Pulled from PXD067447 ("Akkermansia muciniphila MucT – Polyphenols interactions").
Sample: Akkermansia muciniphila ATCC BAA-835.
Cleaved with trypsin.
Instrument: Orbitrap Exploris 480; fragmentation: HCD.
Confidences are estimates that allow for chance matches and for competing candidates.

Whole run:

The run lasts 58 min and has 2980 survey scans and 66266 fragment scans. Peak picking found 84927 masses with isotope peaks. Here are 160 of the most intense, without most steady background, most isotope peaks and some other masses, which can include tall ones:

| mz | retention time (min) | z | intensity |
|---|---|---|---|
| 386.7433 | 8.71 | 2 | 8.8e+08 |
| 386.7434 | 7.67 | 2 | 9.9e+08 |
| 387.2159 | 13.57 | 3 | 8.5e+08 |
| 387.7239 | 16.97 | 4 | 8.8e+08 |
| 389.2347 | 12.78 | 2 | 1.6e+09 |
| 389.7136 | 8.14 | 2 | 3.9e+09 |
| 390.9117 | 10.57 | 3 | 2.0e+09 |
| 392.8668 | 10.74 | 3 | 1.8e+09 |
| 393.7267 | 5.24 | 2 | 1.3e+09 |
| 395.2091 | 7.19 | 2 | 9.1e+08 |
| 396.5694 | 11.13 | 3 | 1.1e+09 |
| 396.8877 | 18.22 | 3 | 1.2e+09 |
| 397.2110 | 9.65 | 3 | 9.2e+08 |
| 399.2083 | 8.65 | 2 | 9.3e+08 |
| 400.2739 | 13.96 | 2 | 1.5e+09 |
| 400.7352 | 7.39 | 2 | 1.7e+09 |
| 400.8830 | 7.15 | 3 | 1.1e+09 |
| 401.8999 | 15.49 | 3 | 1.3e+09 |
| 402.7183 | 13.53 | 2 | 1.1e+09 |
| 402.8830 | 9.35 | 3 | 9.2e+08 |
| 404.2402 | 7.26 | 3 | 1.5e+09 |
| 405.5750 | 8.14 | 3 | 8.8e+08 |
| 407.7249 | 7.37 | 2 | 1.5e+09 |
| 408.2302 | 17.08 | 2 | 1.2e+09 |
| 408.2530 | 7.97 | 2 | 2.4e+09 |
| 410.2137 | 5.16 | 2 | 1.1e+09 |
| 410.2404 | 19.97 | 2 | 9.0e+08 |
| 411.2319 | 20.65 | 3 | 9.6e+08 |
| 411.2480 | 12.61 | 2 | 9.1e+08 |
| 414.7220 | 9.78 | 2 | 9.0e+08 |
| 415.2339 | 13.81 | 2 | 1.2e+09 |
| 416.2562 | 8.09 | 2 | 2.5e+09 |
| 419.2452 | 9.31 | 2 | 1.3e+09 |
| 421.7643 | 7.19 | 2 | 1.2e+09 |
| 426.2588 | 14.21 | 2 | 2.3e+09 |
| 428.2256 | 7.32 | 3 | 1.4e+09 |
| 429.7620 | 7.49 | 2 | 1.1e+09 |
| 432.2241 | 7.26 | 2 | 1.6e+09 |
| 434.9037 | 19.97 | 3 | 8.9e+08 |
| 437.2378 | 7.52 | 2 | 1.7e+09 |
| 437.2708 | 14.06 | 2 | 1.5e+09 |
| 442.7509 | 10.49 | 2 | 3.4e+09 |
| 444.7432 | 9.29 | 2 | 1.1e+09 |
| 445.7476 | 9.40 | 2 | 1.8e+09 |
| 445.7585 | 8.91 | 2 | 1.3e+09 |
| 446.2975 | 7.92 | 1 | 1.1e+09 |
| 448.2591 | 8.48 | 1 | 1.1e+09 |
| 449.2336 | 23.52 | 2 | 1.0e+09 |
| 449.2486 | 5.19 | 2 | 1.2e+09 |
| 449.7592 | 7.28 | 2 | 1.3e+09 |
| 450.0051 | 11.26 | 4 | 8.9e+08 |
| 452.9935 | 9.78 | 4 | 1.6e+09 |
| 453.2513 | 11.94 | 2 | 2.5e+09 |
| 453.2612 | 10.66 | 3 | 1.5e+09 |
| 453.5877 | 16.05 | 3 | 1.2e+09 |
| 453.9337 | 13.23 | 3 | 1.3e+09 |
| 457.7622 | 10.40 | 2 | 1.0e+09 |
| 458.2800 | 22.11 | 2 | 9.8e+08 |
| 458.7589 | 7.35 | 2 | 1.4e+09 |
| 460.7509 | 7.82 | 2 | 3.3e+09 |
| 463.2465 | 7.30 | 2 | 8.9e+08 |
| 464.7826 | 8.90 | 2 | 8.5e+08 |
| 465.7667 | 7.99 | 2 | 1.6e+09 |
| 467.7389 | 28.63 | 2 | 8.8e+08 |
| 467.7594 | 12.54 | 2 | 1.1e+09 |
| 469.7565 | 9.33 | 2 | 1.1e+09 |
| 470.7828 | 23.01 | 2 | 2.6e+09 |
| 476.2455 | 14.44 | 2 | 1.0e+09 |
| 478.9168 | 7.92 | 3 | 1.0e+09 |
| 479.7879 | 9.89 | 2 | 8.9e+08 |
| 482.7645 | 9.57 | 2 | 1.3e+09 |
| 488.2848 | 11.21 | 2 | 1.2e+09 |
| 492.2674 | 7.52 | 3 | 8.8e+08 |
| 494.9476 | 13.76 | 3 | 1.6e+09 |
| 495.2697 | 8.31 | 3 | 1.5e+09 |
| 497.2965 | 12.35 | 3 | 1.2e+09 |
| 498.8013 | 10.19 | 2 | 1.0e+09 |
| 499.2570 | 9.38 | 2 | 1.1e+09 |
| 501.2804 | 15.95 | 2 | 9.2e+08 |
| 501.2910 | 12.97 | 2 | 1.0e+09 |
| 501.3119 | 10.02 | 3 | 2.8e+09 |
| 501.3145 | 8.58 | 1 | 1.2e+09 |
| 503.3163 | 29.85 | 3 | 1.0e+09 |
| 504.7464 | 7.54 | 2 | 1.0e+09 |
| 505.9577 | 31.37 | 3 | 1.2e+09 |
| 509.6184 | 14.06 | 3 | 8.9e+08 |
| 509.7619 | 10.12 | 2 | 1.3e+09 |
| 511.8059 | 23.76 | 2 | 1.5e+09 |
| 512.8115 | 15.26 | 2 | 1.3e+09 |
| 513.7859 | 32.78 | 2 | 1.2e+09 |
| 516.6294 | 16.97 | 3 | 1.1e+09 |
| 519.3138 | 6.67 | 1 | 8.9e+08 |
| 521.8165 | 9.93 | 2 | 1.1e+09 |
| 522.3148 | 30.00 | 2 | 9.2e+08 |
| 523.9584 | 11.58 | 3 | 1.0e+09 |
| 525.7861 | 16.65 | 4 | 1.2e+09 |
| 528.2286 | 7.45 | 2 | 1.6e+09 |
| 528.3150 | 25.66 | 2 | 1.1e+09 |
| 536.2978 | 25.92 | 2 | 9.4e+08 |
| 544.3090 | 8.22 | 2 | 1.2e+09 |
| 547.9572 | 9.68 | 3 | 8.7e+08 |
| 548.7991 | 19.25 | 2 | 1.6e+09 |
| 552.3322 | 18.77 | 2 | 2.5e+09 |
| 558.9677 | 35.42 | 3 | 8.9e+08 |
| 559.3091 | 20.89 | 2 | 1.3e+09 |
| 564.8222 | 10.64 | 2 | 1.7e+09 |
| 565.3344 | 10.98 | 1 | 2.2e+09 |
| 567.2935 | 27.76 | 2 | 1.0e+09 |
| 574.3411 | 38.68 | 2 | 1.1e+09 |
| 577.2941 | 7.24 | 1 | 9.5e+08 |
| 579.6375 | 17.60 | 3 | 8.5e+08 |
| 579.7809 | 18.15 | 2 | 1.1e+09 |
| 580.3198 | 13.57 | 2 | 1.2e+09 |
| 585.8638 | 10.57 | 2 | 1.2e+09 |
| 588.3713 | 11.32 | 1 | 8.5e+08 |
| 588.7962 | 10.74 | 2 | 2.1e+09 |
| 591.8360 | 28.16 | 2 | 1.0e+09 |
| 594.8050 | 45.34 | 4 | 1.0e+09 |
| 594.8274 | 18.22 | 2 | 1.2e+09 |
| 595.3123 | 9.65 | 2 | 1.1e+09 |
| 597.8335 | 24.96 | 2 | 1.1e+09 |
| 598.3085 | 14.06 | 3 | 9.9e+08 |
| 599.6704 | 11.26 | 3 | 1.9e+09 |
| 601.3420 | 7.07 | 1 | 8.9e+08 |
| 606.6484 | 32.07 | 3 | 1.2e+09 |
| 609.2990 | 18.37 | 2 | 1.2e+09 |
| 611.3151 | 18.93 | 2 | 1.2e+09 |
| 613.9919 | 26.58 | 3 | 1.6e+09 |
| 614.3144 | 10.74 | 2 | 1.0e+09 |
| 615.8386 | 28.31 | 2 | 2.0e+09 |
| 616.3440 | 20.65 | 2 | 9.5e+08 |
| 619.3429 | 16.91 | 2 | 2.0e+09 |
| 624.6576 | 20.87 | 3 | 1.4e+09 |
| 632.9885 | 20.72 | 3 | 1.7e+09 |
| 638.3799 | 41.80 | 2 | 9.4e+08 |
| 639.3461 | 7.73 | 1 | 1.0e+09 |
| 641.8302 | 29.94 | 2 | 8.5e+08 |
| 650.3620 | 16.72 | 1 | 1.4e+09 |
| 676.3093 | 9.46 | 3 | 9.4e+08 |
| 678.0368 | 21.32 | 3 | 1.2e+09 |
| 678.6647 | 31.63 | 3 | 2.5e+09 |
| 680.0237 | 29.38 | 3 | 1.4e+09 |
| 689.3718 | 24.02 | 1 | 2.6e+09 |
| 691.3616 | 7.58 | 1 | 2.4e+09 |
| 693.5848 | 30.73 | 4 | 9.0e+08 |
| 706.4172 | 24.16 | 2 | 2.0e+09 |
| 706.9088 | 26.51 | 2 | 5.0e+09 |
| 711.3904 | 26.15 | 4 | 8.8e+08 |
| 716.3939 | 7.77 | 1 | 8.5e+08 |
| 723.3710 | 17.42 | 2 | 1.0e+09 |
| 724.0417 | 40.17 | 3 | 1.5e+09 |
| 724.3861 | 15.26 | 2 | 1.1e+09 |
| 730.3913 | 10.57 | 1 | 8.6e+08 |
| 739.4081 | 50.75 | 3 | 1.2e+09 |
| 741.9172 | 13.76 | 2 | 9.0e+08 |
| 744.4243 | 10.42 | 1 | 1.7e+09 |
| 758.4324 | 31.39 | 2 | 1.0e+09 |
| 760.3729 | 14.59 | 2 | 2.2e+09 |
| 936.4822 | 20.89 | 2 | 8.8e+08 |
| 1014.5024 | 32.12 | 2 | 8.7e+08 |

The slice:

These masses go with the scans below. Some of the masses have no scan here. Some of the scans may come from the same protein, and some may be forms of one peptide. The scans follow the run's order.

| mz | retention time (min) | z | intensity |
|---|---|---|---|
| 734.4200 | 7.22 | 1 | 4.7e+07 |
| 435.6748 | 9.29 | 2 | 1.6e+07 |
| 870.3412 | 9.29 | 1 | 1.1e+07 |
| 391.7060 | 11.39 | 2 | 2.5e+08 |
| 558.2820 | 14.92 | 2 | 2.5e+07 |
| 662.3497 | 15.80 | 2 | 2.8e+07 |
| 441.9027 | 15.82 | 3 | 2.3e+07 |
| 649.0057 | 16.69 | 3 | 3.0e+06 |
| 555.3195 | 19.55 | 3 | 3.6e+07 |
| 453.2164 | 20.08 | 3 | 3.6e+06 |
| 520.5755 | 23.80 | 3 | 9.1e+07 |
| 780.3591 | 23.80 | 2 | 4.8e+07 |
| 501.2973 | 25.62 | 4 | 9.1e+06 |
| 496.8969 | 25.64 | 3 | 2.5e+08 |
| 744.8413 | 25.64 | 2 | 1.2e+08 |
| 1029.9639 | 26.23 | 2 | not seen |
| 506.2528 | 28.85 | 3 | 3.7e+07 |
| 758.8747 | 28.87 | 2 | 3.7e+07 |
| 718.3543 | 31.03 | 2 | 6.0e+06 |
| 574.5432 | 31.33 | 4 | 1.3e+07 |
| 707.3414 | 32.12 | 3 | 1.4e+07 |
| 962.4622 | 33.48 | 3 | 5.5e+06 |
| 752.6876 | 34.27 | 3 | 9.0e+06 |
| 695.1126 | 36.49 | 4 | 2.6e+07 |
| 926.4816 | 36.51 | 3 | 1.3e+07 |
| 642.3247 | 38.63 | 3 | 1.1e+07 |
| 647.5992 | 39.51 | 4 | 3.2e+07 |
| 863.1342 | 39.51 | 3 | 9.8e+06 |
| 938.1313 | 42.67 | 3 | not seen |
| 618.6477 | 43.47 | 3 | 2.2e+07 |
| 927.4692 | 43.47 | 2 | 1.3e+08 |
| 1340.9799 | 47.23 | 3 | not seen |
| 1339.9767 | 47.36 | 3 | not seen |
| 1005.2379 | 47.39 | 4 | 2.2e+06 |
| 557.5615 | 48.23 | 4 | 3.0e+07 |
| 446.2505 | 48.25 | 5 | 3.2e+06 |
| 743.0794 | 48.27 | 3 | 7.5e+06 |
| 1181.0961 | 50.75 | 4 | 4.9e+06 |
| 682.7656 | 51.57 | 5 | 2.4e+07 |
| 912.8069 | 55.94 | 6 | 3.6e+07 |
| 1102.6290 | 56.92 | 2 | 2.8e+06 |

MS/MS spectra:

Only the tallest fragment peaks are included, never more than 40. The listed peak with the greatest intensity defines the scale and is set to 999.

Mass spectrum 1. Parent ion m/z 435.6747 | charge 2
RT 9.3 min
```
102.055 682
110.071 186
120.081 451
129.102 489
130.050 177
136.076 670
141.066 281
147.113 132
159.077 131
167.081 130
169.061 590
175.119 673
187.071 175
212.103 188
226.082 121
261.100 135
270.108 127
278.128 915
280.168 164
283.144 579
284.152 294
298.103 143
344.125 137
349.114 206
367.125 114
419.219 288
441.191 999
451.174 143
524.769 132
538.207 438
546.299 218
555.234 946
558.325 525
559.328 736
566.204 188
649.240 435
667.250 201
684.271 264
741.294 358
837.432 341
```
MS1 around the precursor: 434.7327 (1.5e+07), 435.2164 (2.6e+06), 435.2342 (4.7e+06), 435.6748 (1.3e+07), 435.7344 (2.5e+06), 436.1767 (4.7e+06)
Fragment annotation:
mz,ion
175.119,y1
278.128,y2
441.191,y3
555.234,y4
684.271,y5
741.294,y6
187.071,b2
261.100,y2-NH3
538.207,y4-NH3
667.250,y5-NH3
169.061,b2-H2O
298.103,b3-H2O
102.055,a1
159.077,a2
136.076,imm Y
Plausible peptides: {"EGENYCR": 0.99}
Protein: Tetratricopeptide TPR_2 repeat protein (Amuc_0544, B2UP12)

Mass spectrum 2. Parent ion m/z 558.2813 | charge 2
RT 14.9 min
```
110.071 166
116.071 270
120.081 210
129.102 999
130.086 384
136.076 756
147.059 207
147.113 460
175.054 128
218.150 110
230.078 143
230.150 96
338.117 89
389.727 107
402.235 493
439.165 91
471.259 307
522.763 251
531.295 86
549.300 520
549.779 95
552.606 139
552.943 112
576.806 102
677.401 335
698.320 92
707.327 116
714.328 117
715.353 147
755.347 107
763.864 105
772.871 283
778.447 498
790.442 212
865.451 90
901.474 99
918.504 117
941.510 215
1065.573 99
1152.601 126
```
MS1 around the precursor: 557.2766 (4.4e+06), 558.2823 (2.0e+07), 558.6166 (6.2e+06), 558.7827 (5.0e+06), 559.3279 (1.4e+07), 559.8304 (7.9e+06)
Fragment annotation:
mz,ion
147.113,y1
218.150,y2
402.235,y4
549.300,y5
677.401,y6
778.447,y7
389.727,y7^2
941.510,y8
471.259,y8^2
522.763,y9^2
175.054,b2
338.117,b3
439.165,b4
714.328,b6
129.102,y1-H2O
130.086,y1-NH3
531.295,y5-H2O
147.059,a2
230.150,internal-TK
120.081,imm F
136.076,imm Y
Plausible peptides: {"ACYTKFPSAK": 0.99}
Protein: Tetratricopeptide TPR_2 repeat protein (Amuc_0544, B2UP12)

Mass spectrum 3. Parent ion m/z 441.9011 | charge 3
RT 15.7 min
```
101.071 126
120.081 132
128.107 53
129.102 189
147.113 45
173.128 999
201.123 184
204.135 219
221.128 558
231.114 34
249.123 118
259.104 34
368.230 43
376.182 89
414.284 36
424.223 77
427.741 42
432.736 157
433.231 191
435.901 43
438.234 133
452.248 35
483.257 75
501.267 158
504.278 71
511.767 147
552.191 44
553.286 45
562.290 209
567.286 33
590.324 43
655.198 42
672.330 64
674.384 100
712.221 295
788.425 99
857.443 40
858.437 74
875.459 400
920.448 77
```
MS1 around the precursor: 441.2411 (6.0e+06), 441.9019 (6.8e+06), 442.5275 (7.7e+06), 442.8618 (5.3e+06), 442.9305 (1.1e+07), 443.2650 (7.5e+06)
Fragment annotation:
mz,ion
147.113,y1
204.135,y2
376.182,y4
504.278,y5
674.384,y7
788.425,y8
875.459,y9
438.234,y9^2
511.767,y10^2
562.290,y11^2
201.123,b2
129.102,y1-H2O
857.443,y9-H2O
858.437,y9-NH3
553.286,y11-H2O^2
173.128,a2
435.901,precursor-H2O^3
221.128,internal-TF-CO
231.114,internal-TF-H2O
249.123,internal-TF
259.104,internal-SNG
120.081,imm F
Plausible peptides: {"TVTFSNGLKGDGK": 0.99}
Protein: Outer membrane autotransporter barrel domain protein (Amuc_1283, B2URM3)

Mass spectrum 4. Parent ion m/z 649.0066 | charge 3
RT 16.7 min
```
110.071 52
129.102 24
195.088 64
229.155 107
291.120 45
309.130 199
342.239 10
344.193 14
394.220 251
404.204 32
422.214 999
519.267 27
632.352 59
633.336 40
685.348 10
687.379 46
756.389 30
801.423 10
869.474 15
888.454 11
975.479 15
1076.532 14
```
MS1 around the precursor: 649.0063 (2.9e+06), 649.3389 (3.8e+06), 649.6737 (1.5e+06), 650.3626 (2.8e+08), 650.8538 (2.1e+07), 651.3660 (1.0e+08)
Fragment annotation:
mz,ion
687.379,y6
344.193,y6^2
801.423,y7
888.454,y8
975.479,y9
1076.532,y10
685.348,b7
756.389,b8
869.474,b9
Plausible peptides: {"KVDDAVGALTSSNPSEAKR": 0.90}
Protein: Outer membrane autotransporter barrel domain protein (Amuc_1283, B2URM3)

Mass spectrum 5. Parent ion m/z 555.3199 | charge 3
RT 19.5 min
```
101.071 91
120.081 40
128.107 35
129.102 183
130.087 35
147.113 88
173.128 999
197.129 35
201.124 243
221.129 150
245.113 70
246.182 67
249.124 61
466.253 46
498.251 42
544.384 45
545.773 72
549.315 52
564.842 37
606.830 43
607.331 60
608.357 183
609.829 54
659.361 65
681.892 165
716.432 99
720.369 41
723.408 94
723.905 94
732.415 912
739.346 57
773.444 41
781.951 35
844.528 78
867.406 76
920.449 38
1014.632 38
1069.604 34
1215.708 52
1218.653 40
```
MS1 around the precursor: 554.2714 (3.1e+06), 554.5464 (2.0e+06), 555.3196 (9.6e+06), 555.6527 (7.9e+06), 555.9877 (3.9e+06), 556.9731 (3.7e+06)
Against scan 3, the neutral mass is about 340.26 Da heavier. The peaks in common include scan 3's b2 and y1. Shifted by that mass: that scan's y2 to 544.384 (y5 here), y4 to 716.432 (y7 here), y5 to 844.528 (y8 here), y7 to 1014.632 (y10 here), y9 to 1215.708 (y12 here).
Fragment annotation:
mz,ion
147.113,y1
246.182,y2
544.384,y5
716.432,y7
844.528,y8
1014.632,y10
564.842,y11^2
1215.708,y12
608.357,y12^2
681.892,y13^2
732.415,y14^2
781.951,y15^2
201.124,b2
129.102,y1-H2O
130.087,y1-NH3
723.408,y14-H2O^2
723.905,y14-NH3^2
773.444,y15-NH3^2
466.253,b9-NH3^2
173.128,a2
549.315,precursor-H2O^3
221.129,internal-TF-CO
249.124,internal-TF
120.081,imm F
Plausible peptides: {"TVTFSNGLKGDGKLVK": 0.99}
Protein: Outer membrane autotransporter barrel domain protein (Amuc_1283, B2URM3)

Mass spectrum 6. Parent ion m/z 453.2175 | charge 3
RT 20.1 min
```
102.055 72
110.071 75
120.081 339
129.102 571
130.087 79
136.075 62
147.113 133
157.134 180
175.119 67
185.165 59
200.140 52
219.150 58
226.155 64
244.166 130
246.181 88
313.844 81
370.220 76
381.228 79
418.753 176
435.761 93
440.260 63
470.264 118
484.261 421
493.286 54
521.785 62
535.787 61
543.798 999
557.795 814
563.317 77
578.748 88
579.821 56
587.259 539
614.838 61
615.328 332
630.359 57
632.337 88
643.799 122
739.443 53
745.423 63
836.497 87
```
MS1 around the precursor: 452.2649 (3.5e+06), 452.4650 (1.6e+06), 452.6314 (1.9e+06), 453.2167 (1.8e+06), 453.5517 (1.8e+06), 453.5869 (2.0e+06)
Fragment annotation:
mz,ion
175.119,y1
587.259,y9^2
643.799,y10^2
578.748,y9-NH3^2
157.134,a2
102.055,imm E
120.081,imm F
136.075,imm Y
Plausible peptides: {"ALFREGENYCR": 0.60, "something else": 0.40}
Protein: Tetratricopeptide TPR_2 repeat protein (Amuc_0544, B2UP12), if the peptide is right

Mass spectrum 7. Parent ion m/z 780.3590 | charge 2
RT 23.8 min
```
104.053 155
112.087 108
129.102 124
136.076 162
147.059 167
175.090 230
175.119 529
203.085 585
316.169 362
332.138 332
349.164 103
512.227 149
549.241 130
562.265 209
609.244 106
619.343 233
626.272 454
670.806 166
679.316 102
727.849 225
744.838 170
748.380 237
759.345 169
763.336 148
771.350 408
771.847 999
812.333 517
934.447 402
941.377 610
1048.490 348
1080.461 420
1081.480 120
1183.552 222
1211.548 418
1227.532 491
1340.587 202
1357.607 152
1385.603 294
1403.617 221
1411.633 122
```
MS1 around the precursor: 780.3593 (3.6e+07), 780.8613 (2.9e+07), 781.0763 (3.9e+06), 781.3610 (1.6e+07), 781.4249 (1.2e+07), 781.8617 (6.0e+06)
Fragment annotation:
mz,ion
175.119,y1
349.164,y2
512.227,y3
626.272,y4
812.333,y6
941.377,y7
549.241,y8^2
679.316,y10^2
203.085,b2
316.169,b3
619.343,b5
748.380,b6
934.447,b8
1048.490,b9
1211.548,b10
1385.603,b11
332.138,y2-NH3
609.244,y4-NH3
1080.461,y8-NH3
1227.532,y9-NH3
1340.587,y10-NH3
670.806,y10-NH3^2
1411.633,y11-NH3
175.090,a2
1183.552,a10
1357.607,a11
771.350,precursor-H2O^2
771.847,precursor-NH3^2
104.053,imm M
112.087,imm R-NH3
136.076,imm Y
Plausible peptides: {"MALFREGENYC[+71.0371]R": 0.90}
Protein: Tetratricopeptide TPR_2 repeat protein (Amuc_0544, B2UP12)

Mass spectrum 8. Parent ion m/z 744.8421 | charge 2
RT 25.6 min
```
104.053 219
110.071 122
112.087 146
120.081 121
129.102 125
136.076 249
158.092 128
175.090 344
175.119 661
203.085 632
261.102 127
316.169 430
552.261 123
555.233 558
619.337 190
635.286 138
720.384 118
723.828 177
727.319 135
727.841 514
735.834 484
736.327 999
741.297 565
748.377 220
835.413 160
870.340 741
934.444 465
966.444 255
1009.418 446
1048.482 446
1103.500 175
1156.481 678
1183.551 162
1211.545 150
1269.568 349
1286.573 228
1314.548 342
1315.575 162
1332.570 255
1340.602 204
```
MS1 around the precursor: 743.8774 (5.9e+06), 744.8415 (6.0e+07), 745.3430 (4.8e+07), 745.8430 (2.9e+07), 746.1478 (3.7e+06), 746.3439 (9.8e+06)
Against scan 7, the neutral mass is about 71.03 Da lighter. The peaks in common include that scan's b2, b3, b5, b6, b8, b9, b10 and y1. Shifted by that mass: that scan's b11 to 1314.548, y4 to 555.233, y6 to 741.297, y7 to 870.340.
Fragment annotation:
mz,ion
175.119,y1
555.233,y4
741.297,y6
870.340,y7
1286.573,y10
203.085,b2
316.169,b3
619.337,b5
748.377,b6
934.444,b8
1048.482,b9
1211.545,b10
1314.548,b11
158.092,y1-NH3
261.102,y2-NH3
1009.418,y8-NH3
1156.481,y9-NH3
1269.568,y10-NH3
635.286,y10-NH3^2
1340.602,y11-NH3
175.090,a2
720.384,a6
1183.551,a10
735.834,precursor-H2O^2
736.327,precursor-NH3^2
104.053,imm M
112.087,imm R-NH3
120.081,imm F
136.076,imm Y
Plausible peptides: {"MALFREGENYCR": 0.99}
Protein: Tetratricopeptide TPR_2 repeat protein (Amuc_0544, B2UP12)

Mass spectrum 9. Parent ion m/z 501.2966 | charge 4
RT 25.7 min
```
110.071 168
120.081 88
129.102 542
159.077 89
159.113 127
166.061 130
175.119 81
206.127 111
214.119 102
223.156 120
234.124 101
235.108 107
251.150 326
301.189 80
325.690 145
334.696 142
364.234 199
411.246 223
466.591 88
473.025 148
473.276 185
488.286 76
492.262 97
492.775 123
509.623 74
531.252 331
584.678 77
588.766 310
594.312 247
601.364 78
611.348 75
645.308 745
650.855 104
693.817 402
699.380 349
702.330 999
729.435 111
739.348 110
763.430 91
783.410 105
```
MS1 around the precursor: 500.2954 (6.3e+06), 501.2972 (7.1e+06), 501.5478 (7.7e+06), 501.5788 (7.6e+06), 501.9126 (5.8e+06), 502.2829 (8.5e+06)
Fragment annotation:
mz,ion
175.119,y1
411.246,y3
206.127,y3^2
334.696,y5^2
783.410,y6
492.262,y8^2
594.312,y10^2
650.855,y11^2
699.380,y12^2
466.591,y12^3
763.430,y13^2
584.678,y15^3
473.025,y16^4
251.150,b2
364.234,b3
325.690,y5-H2O^2
223.156,a2
110.071,imm H
120.081,imm F
473.276,y16^4 M+1
Plausible peptides: {"LHLIKPLGFSLDEKHVR": 0.99}
Protein: Putative tRNA (cytidine(34)-2'-O)-methyltransferase (Amuc_1574, B2ULK7)

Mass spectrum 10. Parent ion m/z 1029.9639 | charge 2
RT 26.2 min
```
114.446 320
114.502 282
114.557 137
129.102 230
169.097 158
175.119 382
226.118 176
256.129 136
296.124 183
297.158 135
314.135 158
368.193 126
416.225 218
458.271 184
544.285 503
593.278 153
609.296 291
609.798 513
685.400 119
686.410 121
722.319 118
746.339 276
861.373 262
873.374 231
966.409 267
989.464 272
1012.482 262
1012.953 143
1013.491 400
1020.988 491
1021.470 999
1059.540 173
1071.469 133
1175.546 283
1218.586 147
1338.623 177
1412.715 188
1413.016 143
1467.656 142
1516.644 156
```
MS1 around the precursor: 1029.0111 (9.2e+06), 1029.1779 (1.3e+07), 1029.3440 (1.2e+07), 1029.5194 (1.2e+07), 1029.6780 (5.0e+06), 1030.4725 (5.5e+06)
Fragment annotation:
mz,ion
175.119,y1
416.225,y4
544.285,y5
746.339,y7
593.278,b4
722.319,b5
1071.469,b7
1021.470,precursor-NH3^2
Plausible peptides: {"KWYDEYWKNSDQPGSR": 0.90}
Protein: a variant or close relative of Tetratricopeptide TPR_2 repeat protein (Amuc_0544, B2UP12)

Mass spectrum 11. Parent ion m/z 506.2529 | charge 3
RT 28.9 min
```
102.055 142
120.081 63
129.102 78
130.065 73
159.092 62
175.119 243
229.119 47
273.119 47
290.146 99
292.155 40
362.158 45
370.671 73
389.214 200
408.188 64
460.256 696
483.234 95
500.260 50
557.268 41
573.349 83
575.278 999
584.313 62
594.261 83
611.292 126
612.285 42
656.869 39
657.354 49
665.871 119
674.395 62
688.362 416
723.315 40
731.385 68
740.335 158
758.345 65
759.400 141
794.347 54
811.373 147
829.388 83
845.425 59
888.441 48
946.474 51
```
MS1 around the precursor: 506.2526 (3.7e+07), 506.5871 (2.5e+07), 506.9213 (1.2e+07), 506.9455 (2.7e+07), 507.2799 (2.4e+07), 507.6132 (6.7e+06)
Fragment annotation:
mz,ion
175.119,y1
290.146,y2
389.214,y3
460.256,y4
575.278,y5
688.362,y6
759.400,y7
888.441,y8
758.345,b6
829.388,b7
273.119,y2-NH3
557.268,y5-H2O
483.234,b4-H2O
611.292,b5-H2O
740.335,b6-H2O
370.671,b6-H2O^2
811.373,b7-H2O
102.055,a1
229.119,internal-LD
500.260,internal-GKWQ
159.092,imm W
Plausible peptides: {"EGKWQEALDAVDR": 0.99}
Protein: Tetratricopeptide TPR_2 repeat protein (Amuc_0544, B2UP12)
Another precursor seems to contribute: STARPAFNTIWVR, charge 3, m/z 506.95; its peaks: y4 573.349, b6 584.313, y5 674.395, b7 731.385, b8 845.425, b9 946.474

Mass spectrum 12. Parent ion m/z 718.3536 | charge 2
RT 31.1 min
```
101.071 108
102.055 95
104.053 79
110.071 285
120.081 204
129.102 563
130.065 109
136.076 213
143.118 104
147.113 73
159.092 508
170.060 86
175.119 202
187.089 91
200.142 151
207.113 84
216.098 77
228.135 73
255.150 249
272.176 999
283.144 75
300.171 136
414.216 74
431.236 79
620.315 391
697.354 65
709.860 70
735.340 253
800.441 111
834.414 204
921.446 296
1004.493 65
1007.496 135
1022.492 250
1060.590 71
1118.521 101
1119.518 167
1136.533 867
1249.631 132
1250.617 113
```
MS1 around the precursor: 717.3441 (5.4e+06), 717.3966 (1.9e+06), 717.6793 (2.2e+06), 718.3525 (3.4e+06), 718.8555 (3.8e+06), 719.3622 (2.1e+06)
Fragment annotation:
mz,ion
175.119,y1
620.315,y5
735.340,y6
834.414,y7
921.446,y8
1022.492,y9
1136.533,y10
1249.631,y11
300.171,b2
414.216,b3
1004.493,y9-H2O
1118.521,y10-H2O
1119.518,y10-NH3
272.176,a2
216.098,internal-NT
228.135,internal-IN
159.092,imm W
Plausible peptides: {"WINTSVDGWTTR": 0.99}
Protein: Outer membrane autotransporter barrel domain protein (Amuc_1283, B2URM3)

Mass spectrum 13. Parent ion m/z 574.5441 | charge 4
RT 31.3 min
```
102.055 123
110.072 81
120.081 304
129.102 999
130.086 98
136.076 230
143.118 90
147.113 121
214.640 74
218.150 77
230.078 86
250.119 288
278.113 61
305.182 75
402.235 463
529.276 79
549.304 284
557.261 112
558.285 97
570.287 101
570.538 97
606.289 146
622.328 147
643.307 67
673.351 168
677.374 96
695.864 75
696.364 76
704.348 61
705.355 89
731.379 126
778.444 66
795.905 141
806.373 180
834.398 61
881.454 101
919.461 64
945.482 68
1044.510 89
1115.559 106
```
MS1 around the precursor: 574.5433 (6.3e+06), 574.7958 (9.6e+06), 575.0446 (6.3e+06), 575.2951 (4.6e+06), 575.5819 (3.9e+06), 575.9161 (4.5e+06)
Compared with scan 2, the neutral mass is about 1179.60 Da heavier. Recurring here: scan 2's y1, y2, y4, y5 and y7.
Fragment annotation:
mz,ion
147.113,y1
218.150,y2
305.182,y3
402.235,y4
549.304,y5
778.444,y7
1044.510,y9
1115.559,y10
558.285,y10^2
622.328,y11^2
695.864,y12^2
731.379,y13^2
795.905,y14^2
945.482,y17^2
673.351,y18^3
278.113,b2
606.289,b5
705.355,b6
834.398,b7
129.102,y1-H2O
130.086,y1-NH3
250.119,a2
570.287,precursor-NH3^4
102.055,imm E
120.081,imm F
136.076,imm Y
570.538,precursor-NH3^4 M+1
696.364,y12^2 M+1
Plausible peptides: {"NYKEAVEAFKACYTKFPSAK": 0.99}
Protein: Tetratricopeptide TPR_2 repeat protein (Amuc_0544, B2UP12)

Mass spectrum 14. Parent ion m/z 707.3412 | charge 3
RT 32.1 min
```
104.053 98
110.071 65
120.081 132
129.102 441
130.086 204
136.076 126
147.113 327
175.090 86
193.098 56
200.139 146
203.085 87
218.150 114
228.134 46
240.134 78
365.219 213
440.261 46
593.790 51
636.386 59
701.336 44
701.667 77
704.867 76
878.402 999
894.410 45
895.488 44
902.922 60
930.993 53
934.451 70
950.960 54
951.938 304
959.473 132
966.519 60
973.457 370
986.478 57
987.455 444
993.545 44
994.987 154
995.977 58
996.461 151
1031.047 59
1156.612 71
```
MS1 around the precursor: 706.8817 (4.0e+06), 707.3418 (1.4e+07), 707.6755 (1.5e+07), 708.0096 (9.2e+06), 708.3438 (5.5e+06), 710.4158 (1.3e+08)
Compared with scan 7, this peptide measures about 560.30 Da heavier. The peaks in common include scan 7's b2 and b8. Moved by the same mass, divided by the ion's charge: that scan's y10^2 to 959.473 (y16^2 here).
Fragment annotation:
mz,ion
147.113,y1
218.150,y2
365.219,y3
593.790,y10^2
902.922,y15^2
959.473,y16^2
994.987,y17^2
203.085,b2
934.451,b8
878.402,b15^2
951.938,b16^2
987.455,b17^2
129.102,y1-H2O
130.086,y1-NH3
200.139,y2-H2O
894.410,y15-NH3^2
950.960,y16-NH3^2
986.478,y17-NH3^2
175.090,a2
701.336,precursor-H2O^3
701.667,precursor-NH3^3
104.053,imm M
120.081,imm F
136.076,imm Y
Plausible peptides: {"MALFREGENYCRLGDFAK": 0.90}
Protein: Tetratricopeptide TPR_2 repeat protein (Amuc_0544, B2UP12)

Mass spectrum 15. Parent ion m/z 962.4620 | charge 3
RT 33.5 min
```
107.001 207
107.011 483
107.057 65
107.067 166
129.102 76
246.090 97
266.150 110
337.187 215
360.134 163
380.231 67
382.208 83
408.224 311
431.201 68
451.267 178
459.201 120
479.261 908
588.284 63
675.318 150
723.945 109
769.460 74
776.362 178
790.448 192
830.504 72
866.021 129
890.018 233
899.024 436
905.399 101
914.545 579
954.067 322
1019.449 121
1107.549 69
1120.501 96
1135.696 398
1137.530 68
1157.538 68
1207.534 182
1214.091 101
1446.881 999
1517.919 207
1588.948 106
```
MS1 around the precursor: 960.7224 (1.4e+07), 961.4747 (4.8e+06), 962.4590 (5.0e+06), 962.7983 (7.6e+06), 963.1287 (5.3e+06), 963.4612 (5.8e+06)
Fragment annotation:
mz,ion
588.284,y5
675.318,y6
776.362,y7
905.399,y8
1019.449,y9
1120.501,y10
1207.534,y11
1157.538,y22^2
1214.091,y23^2
246.090,b2
360.134,b3
459.201,b4
Plausible peptides: {"MNNVLTGSLKDFSGTLSTNETSANNNR": 0.90}
Protein: Outer membrane autotransporter barrel domain protein (Amuc_1283, B2URM3)

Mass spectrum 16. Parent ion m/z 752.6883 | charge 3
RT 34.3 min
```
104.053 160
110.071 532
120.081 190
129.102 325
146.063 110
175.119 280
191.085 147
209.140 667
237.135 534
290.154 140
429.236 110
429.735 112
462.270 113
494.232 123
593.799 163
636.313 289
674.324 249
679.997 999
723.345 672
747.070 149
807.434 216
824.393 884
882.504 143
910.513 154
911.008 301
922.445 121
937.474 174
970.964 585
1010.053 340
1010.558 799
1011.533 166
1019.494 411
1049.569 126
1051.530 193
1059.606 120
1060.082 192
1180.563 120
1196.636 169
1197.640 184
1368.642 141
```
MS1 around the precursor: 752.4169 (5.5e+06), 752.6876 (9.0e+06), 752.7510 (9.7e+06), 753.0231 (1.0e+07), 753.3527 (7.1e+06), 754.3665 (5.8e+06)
Fragment annotation:
mz,ion
175.119,y1
462.270,y4
636.313,y5
723.345,y6
824.393,y7
937.474,y8
1051.530,y9
1180.563,y10
1368.642,y12
922.445,y16^2
970.964,y17^2
1019.494,y18^2
679.997,y18^3
191.085,a2
104.053,imm M
120.081,imm F
Plausible peptides: {"MSPPAFEKGMENLTSC[+71.0371]VTSR": 0.90}
Protein: Tetratricopeptide TPR_2 repeat protein (Amuc_0544, B2UP12)

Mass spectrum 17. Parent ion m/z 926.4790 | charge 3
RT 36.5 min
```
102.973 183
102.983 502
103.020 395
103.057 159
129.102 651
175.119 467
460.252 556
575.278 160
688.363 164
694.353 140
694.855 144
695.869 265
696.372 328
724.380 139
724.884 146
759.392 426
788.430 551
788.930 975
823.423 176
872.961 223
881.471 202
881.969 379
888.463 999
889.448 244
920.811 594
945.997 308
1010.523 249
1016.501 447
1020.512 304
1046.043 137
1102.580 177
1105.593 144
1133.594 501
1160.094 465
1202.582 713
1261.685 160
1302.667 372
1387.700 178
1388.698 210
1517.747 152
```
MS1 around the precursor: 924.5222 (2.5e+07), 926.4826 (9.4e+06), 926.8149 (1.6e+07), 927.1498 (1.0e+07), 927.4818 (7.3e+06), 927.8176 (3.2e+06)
Compared with scan 11, this peptide measures about 1260.68 Da heavier. Recurring here: scan 11's y1, y4, y5 and y6.
Fragment annotation:
mz,ion
175.119,y1
460.252,y4
575.278,y5
688.363,y6
1016.501,y9
1202.582,y10
1387.700,y12
694.353,y12^2
1020.512,b9
1133.594,b10
1261.685,b11
695.869,b12^2
724.380,b13^2
788.430,b14^2
881.471,b15^2
872.961,b15-NH3^2
920.811,precursor-NH3^3
694.855,y12^2 M+1
696.372,b12^2 M+1
724.884,b13^2 M+1
788.930,b14^2 M+1
881.969,b15^2 M+1
1388.698,y12 M+1
Plausible peptides: {"DYQRTALTAIKEGKWQEALDAVDR": 0.99}
Protein: Tetratricopeptide TPR_2 repeat protein (Amuc_0544, B2UP12)

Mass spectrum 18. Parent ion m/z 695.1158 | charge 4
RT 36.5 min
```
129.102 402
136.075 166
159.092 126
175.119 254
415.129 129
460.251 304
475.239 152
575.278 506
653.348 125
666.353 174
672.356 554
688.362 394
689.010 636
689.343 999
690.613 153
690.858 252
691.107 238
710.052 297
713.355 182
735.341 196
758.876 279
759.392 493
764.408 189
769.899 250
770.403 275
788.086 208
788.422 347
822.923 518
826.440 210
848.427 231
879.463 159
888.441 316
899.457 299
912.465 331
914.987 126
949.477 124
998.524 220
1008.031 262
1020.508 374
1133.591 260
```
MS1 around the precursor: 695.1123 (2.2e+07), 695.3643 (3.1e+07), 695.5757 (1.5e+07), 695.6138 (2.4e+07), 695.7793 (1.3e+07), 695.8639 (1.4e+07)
The same neutral mass as scan 17, in a different charge state and at about the same time. Shared peaks include scan 17's b9, b10, b14^2, y1, y4, y5 and y6.
Fragment annotation:
mz,ion
175.119,y1
460.251,y4
575.278,y5
688.362,y6
759.392,y7
888.441,y8
758.876,y13^2
822.923,y14^2
879.463,y15^2
914.987,y16^2
666.353,y23^4
735.341,b6
848.427,b7
949.477,b8
475.239,b8^2
1020.508,b9
1133.591,b10
788.422,b14^2
690.613,precursor-H2O^4
690.858,precursor-NH3^4
136.075,imm Y
159.092,imm W
691.107,precursor-NH3^4 M+1
Plausible peptides: {"DYQRTALTAIKEGKWQEALDAVDR": 0.99}
Protein: Tetratricopeptide TPR_2 repeat protein (Amuc_0544, B2UP12)

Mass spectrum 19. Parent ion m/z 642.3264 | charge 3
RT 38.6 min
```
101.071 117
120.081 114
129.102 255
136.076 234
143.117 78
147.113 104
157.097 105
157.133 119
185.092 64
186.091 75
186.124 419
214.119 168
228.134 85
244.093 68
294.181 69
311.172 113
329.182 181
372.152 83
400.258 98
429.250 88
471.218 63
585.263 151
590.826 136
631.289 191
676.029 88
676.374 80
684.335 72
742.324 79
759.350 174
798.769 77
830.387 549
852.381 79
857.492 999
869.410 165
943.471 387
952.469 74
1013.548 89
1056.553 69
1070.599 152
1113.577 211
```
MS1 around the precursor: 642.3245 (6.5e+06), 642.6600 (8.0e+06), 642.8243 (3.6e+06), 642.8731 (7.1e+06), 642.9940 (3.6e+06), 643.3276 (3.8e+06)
Fragment annotation:
mz,ion
147.113,y1
294.181,y2
631.289,y4
759.350,y5
830.387,y6
943.471,y7
1056.553,y8
1113.577,y9
214.119,b2
585.263,b6
684.335,b7
869.410,b9
129.102,y1-H2O
742.324,y5-NH3
852.381,b9-NH3
186.124,a2
228.134,internal-VQ
372.152,internal-NAGE
101.071,imm Q
120.081,imm F
136.076,imm Y
Plausible peptides: {"NVNAGEVQGLLAQC[+71.0371]YFK": 0.75, "something else": 0.25}
Protein: Tetratricopeptide TPR_2 repeat protein (Amuc_0544, B2UP12), if the peptide is right

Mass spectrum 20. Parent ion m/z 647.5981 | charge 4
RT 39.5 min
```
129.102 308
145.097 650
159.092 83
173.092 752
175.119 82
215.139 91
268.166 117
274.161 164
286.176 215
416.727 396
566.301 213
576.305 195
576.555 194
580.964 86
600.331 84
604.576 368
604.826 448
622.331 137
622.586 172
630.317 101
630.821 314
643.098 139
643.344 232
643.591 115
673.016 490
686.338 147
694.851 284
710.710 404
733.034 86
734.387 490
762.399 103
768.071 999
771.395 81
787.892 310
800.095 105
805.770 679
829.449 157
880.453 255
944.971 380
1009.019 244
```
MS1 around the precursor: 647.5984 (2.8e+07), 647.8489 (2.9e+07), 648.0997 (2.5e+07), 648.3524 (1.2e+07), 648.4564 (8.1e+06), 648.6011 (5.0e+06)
Fragment annotation:
mz,ion
175.119,y1
274.161,y4^2
416.727,y7^2
566.301,y10^2
630.821,y11^2
694.851,y12^2
787.892,y13^2
880.453,y15^2
944.971,y16^2
630.317,y16^3
1009.019,y17^2
673.016,y17^3
710.710,y18^3
734.387,y19^3
768.071,y20^3
576.305,y20^4
805.770,y21^3
604.576,y21^4
829.449,y22^3
173.092,b2
286.176,b3
686.338,y12-NH3^2
268.166,b3-H2O
145.097,a2
643.098,precursor-H2O^4
643.344,precursor-NH3^4
215.139,internal-LT
159.092,imm W
576.555,y20^4 M+1
604.826,y21^4 M+1
643.591,precursor-NH3^4 M+1
Plausible peptides: {"TALTAIKEGKWQEALDAVDRCIR": 0.99}
Protein: Tetratricopeptide TPR_2 repeat protein (Amuc_0544, B2UP12)

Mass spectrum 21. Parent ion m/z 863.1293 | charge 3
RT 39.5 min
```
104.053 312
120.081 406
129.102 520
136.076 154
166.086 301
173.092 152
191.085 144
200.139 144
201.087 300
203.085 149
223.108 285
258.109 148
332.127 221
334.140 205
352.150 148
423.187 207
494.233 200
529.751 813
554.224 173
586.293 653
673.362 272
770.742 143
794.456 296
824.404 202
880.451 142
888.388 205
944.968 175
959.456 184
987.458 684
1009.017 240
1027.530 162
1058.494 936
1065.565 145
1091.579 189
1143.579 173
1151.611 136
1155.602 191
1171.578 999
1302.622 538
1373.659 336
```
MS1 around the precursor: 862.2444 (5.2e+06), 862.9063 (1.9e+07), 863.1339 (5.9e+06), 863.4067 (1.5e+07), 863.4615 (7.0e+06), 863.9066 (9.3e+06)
The same neutral mass as scan 20, at another charge and at about the same time. Shared peaks include that scan's b2, y15^2, y16^2 and y17^2.
Fragment annotation:
mz,ion
880.451,y15^2
944.968,y16^2
1009.017,y17^2
1065.565,y18^2
1151.611,y20^2
173.092,b2
Plausible peptides: {"TALTAIKEGKWQEALDAVDRCIR": 0.90}
Protein: Tetratricopeptide TPR_2 repeat protein (Amuc_0544, B2UP12)

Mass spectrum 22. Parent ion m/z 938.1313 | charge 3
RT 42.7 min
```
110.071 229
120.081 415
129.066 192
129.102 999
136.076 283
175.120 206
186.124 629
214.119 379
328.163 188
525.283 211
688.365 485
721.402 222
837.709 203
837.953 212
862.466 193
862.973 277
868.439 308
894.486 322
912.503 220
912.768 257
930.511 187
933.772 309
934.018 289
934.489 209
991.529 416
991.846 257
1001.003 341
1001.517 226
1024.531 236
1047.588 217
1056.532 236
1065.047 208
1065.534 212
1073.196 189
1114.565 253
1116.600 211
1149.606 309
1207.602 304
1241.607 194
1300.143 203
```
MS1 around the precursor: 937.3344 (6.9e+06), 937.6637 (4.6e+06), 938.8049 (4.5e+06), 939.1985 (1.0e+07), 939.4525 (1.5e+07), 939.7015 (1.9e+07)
Fragment annotation:
mz,ion
688.365,y6
1001.003,y17^2
1065.047,y18^2
1114.565,y19^2
1207.602,y21^2
1300.143,y23^2
214.119,b2
328.163,b3
129.102,y1-H2O
1056.532,y18-NH3^2
1149.606,b12-NH3
186.124,a2
120.081,imm F
136.076,imm Y
Plausible peptides: {"NVNAGEVQGLLAQC[+71.0371]YFKMSPPAFEK": 0.30, "something else": 0.70}
Protein: Tetratricopeptide TPR_2 repeat protein (Amuc_0544, B2UP12), if the peptide is right

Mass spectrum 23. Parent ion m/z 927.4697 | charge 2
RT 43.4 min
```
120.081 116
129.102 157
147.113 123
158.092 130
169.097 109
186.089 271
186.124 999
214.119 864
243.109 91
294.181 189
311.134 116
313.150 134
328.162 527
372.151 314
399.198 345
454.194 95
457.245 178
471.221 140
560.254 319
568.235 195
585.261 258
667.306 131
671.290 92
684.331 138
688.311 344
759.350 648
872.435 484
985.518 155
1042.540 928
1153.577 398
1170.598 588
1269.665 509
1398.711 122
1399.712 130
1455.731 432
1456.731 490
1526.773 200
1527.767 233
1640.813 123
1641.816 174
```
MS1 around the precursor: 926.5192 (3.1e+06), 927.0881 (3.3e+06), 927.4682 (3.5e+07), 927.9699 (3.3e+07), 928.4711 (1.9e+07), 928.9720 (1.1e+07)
Fragment annotation:
mz,ion
147.113,y1
294.181,y2
457.245,y3
560.254,y4
688.311,y5
759.350,y6
872.435,y7
985.518,y8
1042.540,y9
1170.598,y10
1269.665,y11
1398.711,y12
1455.731,y13
1526.773,y14
1640.813,y15
214.119,b2
328.162,b3
399.198,b4
585.261,b6
684.331,b7
129.102,y1-H2O
671.290,y5-NH3
1153.577,y10-NH3
311.134,b3-NH3
568.235,b6-NH3
667.306,b7-NH3
186.124,a2
158.092,internal-NA-CO
186.089,internal-NA
243.109,internal-NAG
372.151,internal-NAGE
120.081,imm F
1399.712,y12 M+1
1456.731,y13 M+1
1527.767,y14 M+1
1641.816,y15 M+1
Plausible peptides: {"NVNAGEVQGLLAQCYFK": 0.99}
Protein: Tetratricopeptide TPR_2 repeat protein (Amuc_0544, B2UP12)

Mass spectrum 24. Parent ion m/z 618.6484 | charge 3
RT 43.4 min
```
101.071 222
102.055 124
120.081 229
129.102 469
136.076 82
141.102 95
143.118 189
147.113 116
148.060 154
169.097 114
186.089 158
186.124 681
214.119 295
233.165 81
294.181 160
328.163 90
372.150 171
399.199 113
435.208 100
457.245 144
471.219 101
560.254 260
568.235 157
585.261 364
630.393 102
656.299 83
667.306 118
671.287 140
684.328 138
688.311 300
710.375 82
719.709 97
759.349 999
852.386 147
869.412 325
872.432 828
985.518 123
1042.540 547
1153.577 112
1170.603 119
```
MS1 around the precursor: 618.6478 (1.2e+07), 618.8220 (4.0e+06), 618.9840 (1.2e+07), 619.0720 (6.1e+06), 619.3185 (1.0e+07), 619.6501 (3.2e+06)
The same neutral mass as scan 23, at another charge and at about the same time. Recurring here: scan 23's y3, y4, y5, y6, y7, y8, y9 and y10.
Fragment annotation:
mz,ion
147.113,y1
294.181,y2
457.245,y3
560.254,y4
688.311,y5
759.349,y6
872.432,y7
985.518,y8
1042.540,y9
1170.603,y10
214.119,b2
328.163,b3
399.199,b4
585.261,b6
684.328,b7
869.412,b9
129.102,y1-H2O
671.287,y5-NH3
1153.577,y10-NH3
568.235,b6-NH3
667.306,b7-NH3
852.386,b9-NH3
186.124,a2
186.089,internal-NA
372.150,internal-NAGE
101.071,imm Q
102.055,imm E
120.081,imm F
136.076,imm Y
Plausible peptides: {"NVNAGEVQGLLAQCYFK": 0.99}
Protein: Tetratricopeptide TPR_2 repeat protein (Amuc_0544, B2UP12)

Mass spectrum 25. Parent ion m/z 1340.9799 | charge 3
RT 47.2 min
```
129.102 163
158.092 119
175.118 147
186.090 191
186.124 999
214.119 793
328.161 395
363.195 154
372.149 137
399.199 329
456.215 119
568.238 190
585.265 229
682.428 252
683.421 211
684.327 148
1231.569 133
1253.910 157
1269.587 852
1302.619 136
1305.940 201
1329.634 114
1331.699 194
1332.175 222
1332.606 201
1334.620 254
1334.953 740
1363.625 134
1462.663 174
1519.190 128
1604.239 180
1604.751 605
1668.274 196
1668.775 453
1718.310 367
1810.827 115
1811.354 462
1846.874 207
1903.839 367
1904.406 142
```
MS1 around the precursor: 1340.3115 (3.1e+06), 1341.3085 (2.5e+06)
Fragment annotation:
mz,ion
175.118,y1
363.195,y3
1363.625,y24^2
1604.751,y29^2
1668.775,y30^2
1718.310,y31^2
1811.354,y33^2
1846.874,y34^2
1302.619,y36^3
214.119,b2
328.161,b3
399.199,b4
456.215,b5
585.265,b6
684.327,b7
158.092,y1-NH3
568.238,b6-NH3
186.124,a2
1334.620,precursor-H2O^3
1334.953,precursor-NH3^3
372.149,internal-NAGE
Plausible peptides: {"NVNAGEVQGLLAQCYFKMSPPAFEKGMENLTSCVTSR as its M+1 isotope": 0.90}
Protein: Tetratricopeptide TPR_2 repeat protein (Amuc_0544, B2UP12)

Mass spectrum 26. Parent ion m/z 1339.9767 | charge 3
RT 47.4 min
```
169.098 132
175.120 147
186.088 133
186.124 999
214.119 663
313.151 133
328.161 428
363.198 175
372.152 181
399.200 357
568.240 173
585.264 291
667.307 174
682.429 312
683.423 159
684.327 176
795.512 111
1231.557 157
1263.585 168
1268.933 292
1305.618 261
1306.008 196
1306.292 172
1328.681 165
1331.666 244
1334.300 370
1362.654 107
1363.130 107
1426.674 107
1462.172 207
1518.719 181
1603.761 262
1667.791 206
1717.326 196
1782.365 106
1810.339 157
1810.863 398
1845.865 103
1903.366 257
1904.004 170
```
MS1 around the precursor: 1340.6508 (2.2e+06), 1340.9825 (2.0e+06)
Fragment annotation:
mz,ion
175.120,y1
363.198,y3
1426.674,y25^2
1462.172,y26^2
1518.719,y27^2
1603.761,y29^2
1667.791,y30^2
1717.326,y31^2
1810.339,y33^2
1845.865,y34^2
1268.933,y35^3
214.119,b2
328.161,b3
399.200,b4
585.264,b6
684.327,b7
568.240,b6-NH3
667.307,b7-NH3
186.124,a2
1334.300,precursor-NH3^3
169.098,internal-PA
186.088,internal-NA
372.152,internal-NAGE
Plausible peptides: {"NVNAGEVQGLLAQCYFKMSPPAFE[-18.0106]KGM[+15.9949]ENLTSCVTSR": 0.10, "NVNAGEVQGLLAQCYFKM[+15.9949]SPPAFEKGMENLT[-18.0106]SCVTSR": 0.10, "NVNAGEVQGLLAQCYFKM[+15.9949]SPPAFE[-18.0106]KGMENLTSCVTSR": 0.05, "NVNAGEVQGLLAQCYFKM[+15.9949]SPPAFEKGME[-18.0106]NLTSCVTSR": 0.05, "something else": 0.70}
The fragments leave the site open.
Protein: Tetratricopeptide TPR_2 repeat protein (Amuc_0544, B2UP12), if the peptide is right

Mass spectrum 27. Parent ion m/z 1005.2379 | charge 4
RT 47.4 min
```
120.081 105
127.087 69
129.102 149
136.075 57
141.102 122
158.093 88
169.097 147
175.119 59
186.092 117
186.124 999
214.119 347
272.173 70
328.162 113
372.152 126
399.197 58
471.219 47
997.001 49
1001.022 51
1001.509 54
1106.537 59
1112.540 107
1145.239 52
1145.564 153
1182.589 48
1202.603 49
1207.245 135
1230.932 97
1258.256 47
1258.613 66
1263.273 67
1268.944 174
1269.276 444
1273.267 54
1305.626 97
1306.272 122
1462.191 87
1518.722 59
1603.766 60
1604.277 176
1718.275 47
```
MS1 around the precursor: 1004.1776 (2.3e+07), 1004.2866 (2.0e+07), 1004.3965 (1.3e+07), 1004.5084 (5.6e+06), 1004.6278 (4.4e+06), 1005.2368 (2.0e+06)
Fragment annotation: -
Plausible peptides: none found

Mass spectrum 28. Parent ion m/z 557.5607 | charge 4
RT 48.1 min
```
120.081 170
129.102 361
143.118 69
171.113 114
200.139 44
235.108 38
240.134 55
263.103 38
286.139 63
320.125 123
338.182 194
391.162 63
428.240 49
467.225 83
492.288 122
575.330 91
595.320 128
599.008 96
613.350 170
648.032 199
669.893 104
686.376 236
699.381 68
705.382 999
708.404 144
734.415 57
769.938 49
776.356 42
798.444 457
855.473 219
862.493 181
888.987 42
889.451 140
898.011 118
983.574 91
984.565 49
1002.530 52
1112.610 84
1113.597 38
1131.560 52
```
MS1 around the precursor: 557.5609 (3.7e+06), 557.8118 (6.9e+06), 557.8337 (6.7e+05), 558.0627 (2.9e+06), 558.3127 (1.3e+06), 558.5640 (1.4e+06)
Fragment annotation:
mz,ion
338.182,y2
467.225,y3
595.320,y4
708.404,y5
855.473,y6
428.240,y6^2
983.574,y7
492.288,y7^2
1112.610,y8
613.350,y9^2
669.893,y10^2
734.415,y11^2
769.938,y12^2
798.444,y13^2
862.493,y14^2
575.330,y14^3
898.011,y15^2
599.008,y15^3
648.032,y16^3
686.376,y17^3
705.382,y18^3
171.113,b2
286.139,b3
1002.530,b10
143.118,a2
200.139,internal-AK
235.108,internal-DF-CO
263.103,internal-DF
320.125,internal-GDF
391.162,internal-GDFA
120.081,imm F
Plausible peptides: {"LGDFAKGAELLEKFLKEYR": 0.99}
Protein: Tetratricopeptide TPR_2 repeat protein (Amuc_0544, B2UP12)

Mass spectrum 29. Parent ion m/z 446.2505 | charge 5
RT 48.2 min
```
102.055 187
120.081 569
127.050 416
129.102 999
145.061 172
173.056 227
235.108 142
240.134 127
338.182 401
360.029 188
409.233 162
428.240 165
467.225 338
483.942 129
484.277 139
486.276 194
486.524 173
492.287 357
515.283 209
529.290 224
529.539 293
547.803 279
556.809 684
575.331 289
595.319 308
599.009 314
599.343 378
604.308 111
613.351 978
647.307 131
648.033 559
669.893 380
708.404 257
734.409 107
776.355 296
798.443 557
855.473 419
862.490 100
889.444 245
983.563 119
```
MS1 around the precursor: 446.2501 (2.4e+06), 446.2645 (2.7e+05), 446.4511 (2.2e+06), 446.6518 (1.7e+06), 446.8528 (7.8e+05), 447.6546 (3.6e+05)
Same neutral mass as scan 28, in a different charge state and at about the same time. Shared peaks include scan 28's y9^2, y10^2, y11^2, y13^2, y14^2, y14^3, y15^3 and y16^3.
Fragment annotation:
mz,ion
338.182,y2
467.225,y3
595.319,y4
708.404,y5
855.473,y6
428.240,y6^2
983.563,y7
492.287,y7^2
556.809,y8^2
613.351,y9^2
409.233,y9^3
669.893,y10^2
734.409,y11^2
798.443,y13^2
862.490,y14^2
575.331,y14^3
599.009,y15^3
648.033,y16^3
889.444,b9
547.803,y8-H2O^2
145.061,internal-GD-CO
173.056,internal-GD
102.055,imm E
120.081,imm F
599.343,y15^3 M+1
Plausible peptides: {"LGDFAKGAELLEKFLKEYR": 0.99}
Protein: Tetratricopeptide TPR_2 repeat protein (Amuc_0544, B2UP12)

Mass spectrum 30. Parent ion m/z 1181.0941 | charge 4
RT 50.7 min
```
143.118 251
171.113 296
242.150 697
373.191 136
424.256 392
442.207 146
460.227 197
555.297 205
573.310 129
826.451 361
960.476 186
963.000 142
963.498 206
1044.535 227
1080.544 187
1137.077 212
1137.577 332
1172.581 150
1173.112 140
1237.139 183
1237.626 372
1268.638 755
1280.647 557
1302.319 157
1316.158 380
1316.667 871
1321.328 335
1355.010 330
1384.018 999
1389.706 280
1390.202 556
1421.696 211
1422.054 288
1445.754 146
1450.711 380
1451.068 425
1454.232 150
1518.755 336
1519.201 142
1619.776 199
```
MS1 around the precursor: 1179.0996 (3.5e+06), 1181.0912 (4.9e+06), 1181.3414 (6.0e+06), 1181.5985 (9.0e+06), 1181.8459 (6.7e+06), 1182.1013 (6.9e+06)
Fragment annotation: -
Plausible peptides: no peptide assigned

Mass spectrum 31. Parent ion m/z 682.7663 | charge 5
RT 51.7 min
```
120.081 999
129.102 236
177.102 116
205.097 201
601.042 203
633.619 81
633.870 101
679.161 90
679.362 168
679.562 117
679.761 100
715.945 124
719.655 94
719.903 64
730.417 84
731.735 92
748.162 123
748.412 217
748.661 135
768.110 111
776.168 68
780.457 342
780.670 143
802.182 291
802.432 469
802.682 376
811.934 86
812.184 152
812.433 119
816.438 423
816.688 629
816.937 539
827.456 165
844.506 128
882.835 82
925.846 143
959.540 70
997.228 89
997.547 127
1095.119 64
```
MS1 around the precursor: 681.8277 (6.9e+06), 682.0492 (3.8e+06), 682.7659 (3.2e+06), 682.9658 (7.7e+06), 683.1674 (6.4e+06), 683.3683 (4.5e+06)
Fragment annotation: -
Plausible peptides: unassigned

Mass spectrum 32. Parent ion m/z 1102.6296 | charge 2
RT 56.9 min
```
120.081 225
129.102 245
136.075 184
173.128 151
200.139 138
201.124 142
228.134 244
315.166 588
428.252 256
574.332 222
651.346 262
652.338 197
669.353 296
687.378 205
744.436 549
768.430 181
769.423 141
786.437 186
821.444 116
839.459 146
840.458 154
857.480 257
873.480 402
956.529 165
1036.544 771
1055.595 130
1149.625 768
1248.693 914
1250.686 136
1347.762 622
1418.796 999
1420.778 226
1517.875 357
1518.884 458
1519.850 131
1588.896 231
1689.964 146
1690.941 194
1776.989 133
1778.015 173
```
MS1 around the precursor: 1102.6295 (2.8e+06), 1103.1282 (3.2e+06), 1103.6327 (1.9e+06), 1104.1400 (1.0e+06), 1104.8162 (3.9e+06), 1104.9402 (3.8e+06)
Fragment annotation:
mz,ion
574.332,y5
744.436,y7
873.480,y8
1036.544,y9
1149.625,y10
1248.693,y11
1347.762,y12
1418.796,y13
1517.875,y14
1588.896,y15
1689.964,y16
1776.989,y17
201.124,b2
315.166,b3
428.252,b4
687.378,b7
786.437,b8
857.480,b9
956.529,b10
669.353,b7-H2O
768.430,b8-H2O
839.459,b9-H2O
840.458,b9-NH3
173.128,a2
200.139,internal-LN-CO
228.134,internal-LN
136.075,imm Y
1518.884,y14 M+1
Plausible peptides: {"SLNLSTAVAVVLYEGLRQTGI": 0.90}
Protein: Putative tRNA (cytidine(34)-2'-O)-methyltransferase (Amuc_1574, B2ULK7)

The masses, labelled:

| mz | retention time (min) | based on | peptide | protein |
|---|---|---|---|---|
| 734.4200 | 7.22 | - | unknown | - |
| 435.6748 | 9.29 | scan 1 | EGENYCR | Tetratricopeptide TPR_2 repeat protein (B2UP12) |
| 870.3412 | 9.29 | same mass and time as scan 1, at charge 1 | EGENYCR | Tetratricopeptide TPR_2 repeat protein (B2UP12) |
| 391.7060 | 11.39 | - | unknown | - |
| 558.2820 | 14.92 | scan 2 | ACYTKFPSAK | Tetratricopeptide TPR_2 repeat protein (B2UP12) |
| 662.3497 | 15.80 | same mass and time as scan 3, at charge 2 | TVTFSNGLKGDGK | Outer membrane autotransporter barrel domain protein (B2URM3) |
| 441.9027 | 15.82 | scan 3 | TVTFSNGLKGDGK | Outer membrane autotransporter barrel domain protein (B2URM3) |
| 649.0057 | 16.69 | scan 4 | KVDDAVGALTSSNPSEAKR | Outer membrane autotransporter barrel domain protein (B2URM3) |
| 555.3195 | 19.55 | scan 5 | TVTFSNGLKGDGKLVK | Outer membrane autotransporter barrel domain protein (B2URM3) |
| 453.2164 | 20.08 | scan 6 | ALFREGENYCR (uncertain) | Tetratricopeptide TPR_2 repeat protein (B2UP12), if the peptide is right |
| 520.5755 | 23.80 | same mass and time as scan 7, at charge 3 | MALFREGENYC[+71.0371]R | Tetratricopeptide TPR_2 repeat protein (B2UP12) |
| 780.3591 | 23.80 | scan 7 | MALFREGENYC[+71.0371]R | Tetratricopeptide TPR_2 repeat protein (B2UP12) |
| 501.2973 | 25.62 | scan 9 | LHLIKPLGFSLDEKHVR | Putative tRNA (cytidine(34)-2'-O)-methyltransferase (B2ULK7) |
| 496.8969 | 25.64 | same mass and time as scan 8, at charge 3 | MALFREGENYCR | Tetratricopeptide TPR_2 repeat protein (B2UP12) |
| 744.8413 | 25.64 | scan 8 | MALFREGENYCR | Tetratricopeptide TPR_2 repeat protein (B2UP12) |
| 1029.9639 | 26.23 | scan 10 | KWYDEYWKNSDQPGSR | a variant or close relative of Tetratricopeptide TPR_2 repeat protein (B2UP12) |
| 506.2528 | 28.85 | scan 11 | EGKWQEALDAVDR | Tetratricopeptide TPR_2 repeat protein (B2UP12) |
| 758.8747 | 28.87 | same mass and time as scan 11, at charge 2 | EGKWQEALDAVDR | Tetratricopeptide TPR_2 repeat protein (B2UP12) |
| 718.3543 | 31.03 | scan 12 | WINTSVDGWTTR | Outer membrane autotransporter barrel domain protein (B2URM3) |
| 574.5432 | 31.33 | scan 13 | NYKEAVEAFKACYTKFPSAK | Tetratricopeptide TPR_2 repeat protein (B2UP12) |
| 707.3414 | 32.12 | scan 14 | MALFREGENYCRLGDFAK | Tetratricopeptide TPR_2 repeat protein (B2UP12) |
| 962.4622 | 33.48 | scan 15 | MNNVLTGSLKDFSGTLSTNETSANNNR | Outer membrane autotransporter barrel domain protein (B2URM3) |
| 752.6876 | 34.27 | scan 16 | MSPPAFEKGMENLTSC[+71.0371]VTSR | Tetratricopeptide TPR_2 repeat protein (B2UP12) |
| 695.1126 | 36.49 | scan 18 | DYQRTALTAIKEGKWQEALDAVDR | Tetratricopeptide TPR_2 repeat protein (B2UP12) |
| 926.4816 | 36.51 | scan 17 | DYQRTALTAIKEGKWQEALDAVDR | Tetratricopeptide TPR_2 repeat protein (B2UP12) |
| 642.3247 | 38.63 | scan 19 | NVNAGEVQGLLAQC[+71.0371]YFK (uncertain) | Tetratricopeptide TPR_2 repeat protein (B2UP12), if the peptide is right |
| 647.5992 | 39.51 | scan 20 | TALTAIKEGKWQEALDAVDRCIR | Tetratricopeptide TPR_2 repeat protein (B2UP12) |
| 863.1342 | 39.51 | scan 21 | TALTAIKEGKWQEALDAVDRCIR | Tetratricopeptide TPR_2 repeat protein (B2UP12) |
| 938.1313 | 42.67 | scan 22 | NVNAGEVQGLLAQC[+71.0371]YFKMSPPAFEK (only a guess) | Tetratricopeptide TPR_2 repeat protein (B2UP12), if the peptide is right |
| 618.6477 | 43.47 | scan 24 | NVNAGEVQGLLAQCYFK | Tetratricopeptide TPR_2 repeat protein (B2UP12) |
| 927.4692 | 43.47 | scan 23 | NVNAGEVQGLLAQCYFK | Tetratricopeptide TPR_2 repeat protein (B2UP12) |
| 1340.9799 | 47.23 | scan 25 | NVNAGEVQGLLAQCYFKMSPPAFEKGMENLTSCVTSR as its M+1 isotope | Tetratricopeptide TPR_2 repeat protein (B2UP12) |
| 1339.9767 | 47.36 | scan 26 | NVNAGEVQGLLAQCYFKMSPPAFE[-18.0106]KGM[+15.9949]ENLTSCVTSR (only a guess) | Tetratricopeptide TPR_2 repeat protein (B2UP12), if the peptide is right |
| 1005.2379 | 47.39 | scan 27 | unknown | - |
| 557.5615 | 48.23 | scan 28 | LGDFAKGAELLEKFLKEYR | Tetratricopeptide TPR_2 repeat protein (B2UP12) |
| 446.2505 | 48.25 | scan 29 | LGDFAKGAELLEKFLKEYR | Tetratricopeptide TPR_2 repeat protein (B2UP12) |
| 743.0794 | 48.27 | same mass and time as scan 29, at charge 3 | LGDFAKGAELLEKFLKEYR | Tetratricopeptide TPR_2 repeat protein (B2UP12) |
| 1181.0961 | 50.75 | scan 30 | unknown | - |
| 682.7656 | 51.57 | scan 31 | unknown | - |
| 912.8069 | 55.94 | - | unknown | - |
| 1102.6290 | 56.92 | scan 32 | SLNLSTAVAVVLYEGLRQTGI | Putative tRNA (cytidine(34)-2'-O)-methyltransferase (B2ULK7) |

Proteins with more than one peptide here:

- Scans 1, 2, 7, 8, 10, 11, 13, 14, 16, 17, 18, 20, 21, 23, 24, 25, 28 and 29: 13 peptides of Tetratricopeptide TPR_2 repeat protein (Amuc_0544, B2UP12) or of its close relatives. Scans 6, 19, 22 and 26 may belong here too.
- Scans 3, 4, 5, 12 and 15: 5 peptides of Outer membrane autotransporter barrel domain protein (Amuc_1283, B2URM3). These scans cover residues 773-788, 1522-1533, 1879-1905 and 2668-2686 of its 3015 residues.
- Scans 9 and 32: 2 peptides of Putative tRNA (cytidine(34)-2'-O)-methyltransferase (Amuc_1574, B2ULK7). These scans cover residues 32-48 and 134-154 of its 154 residues.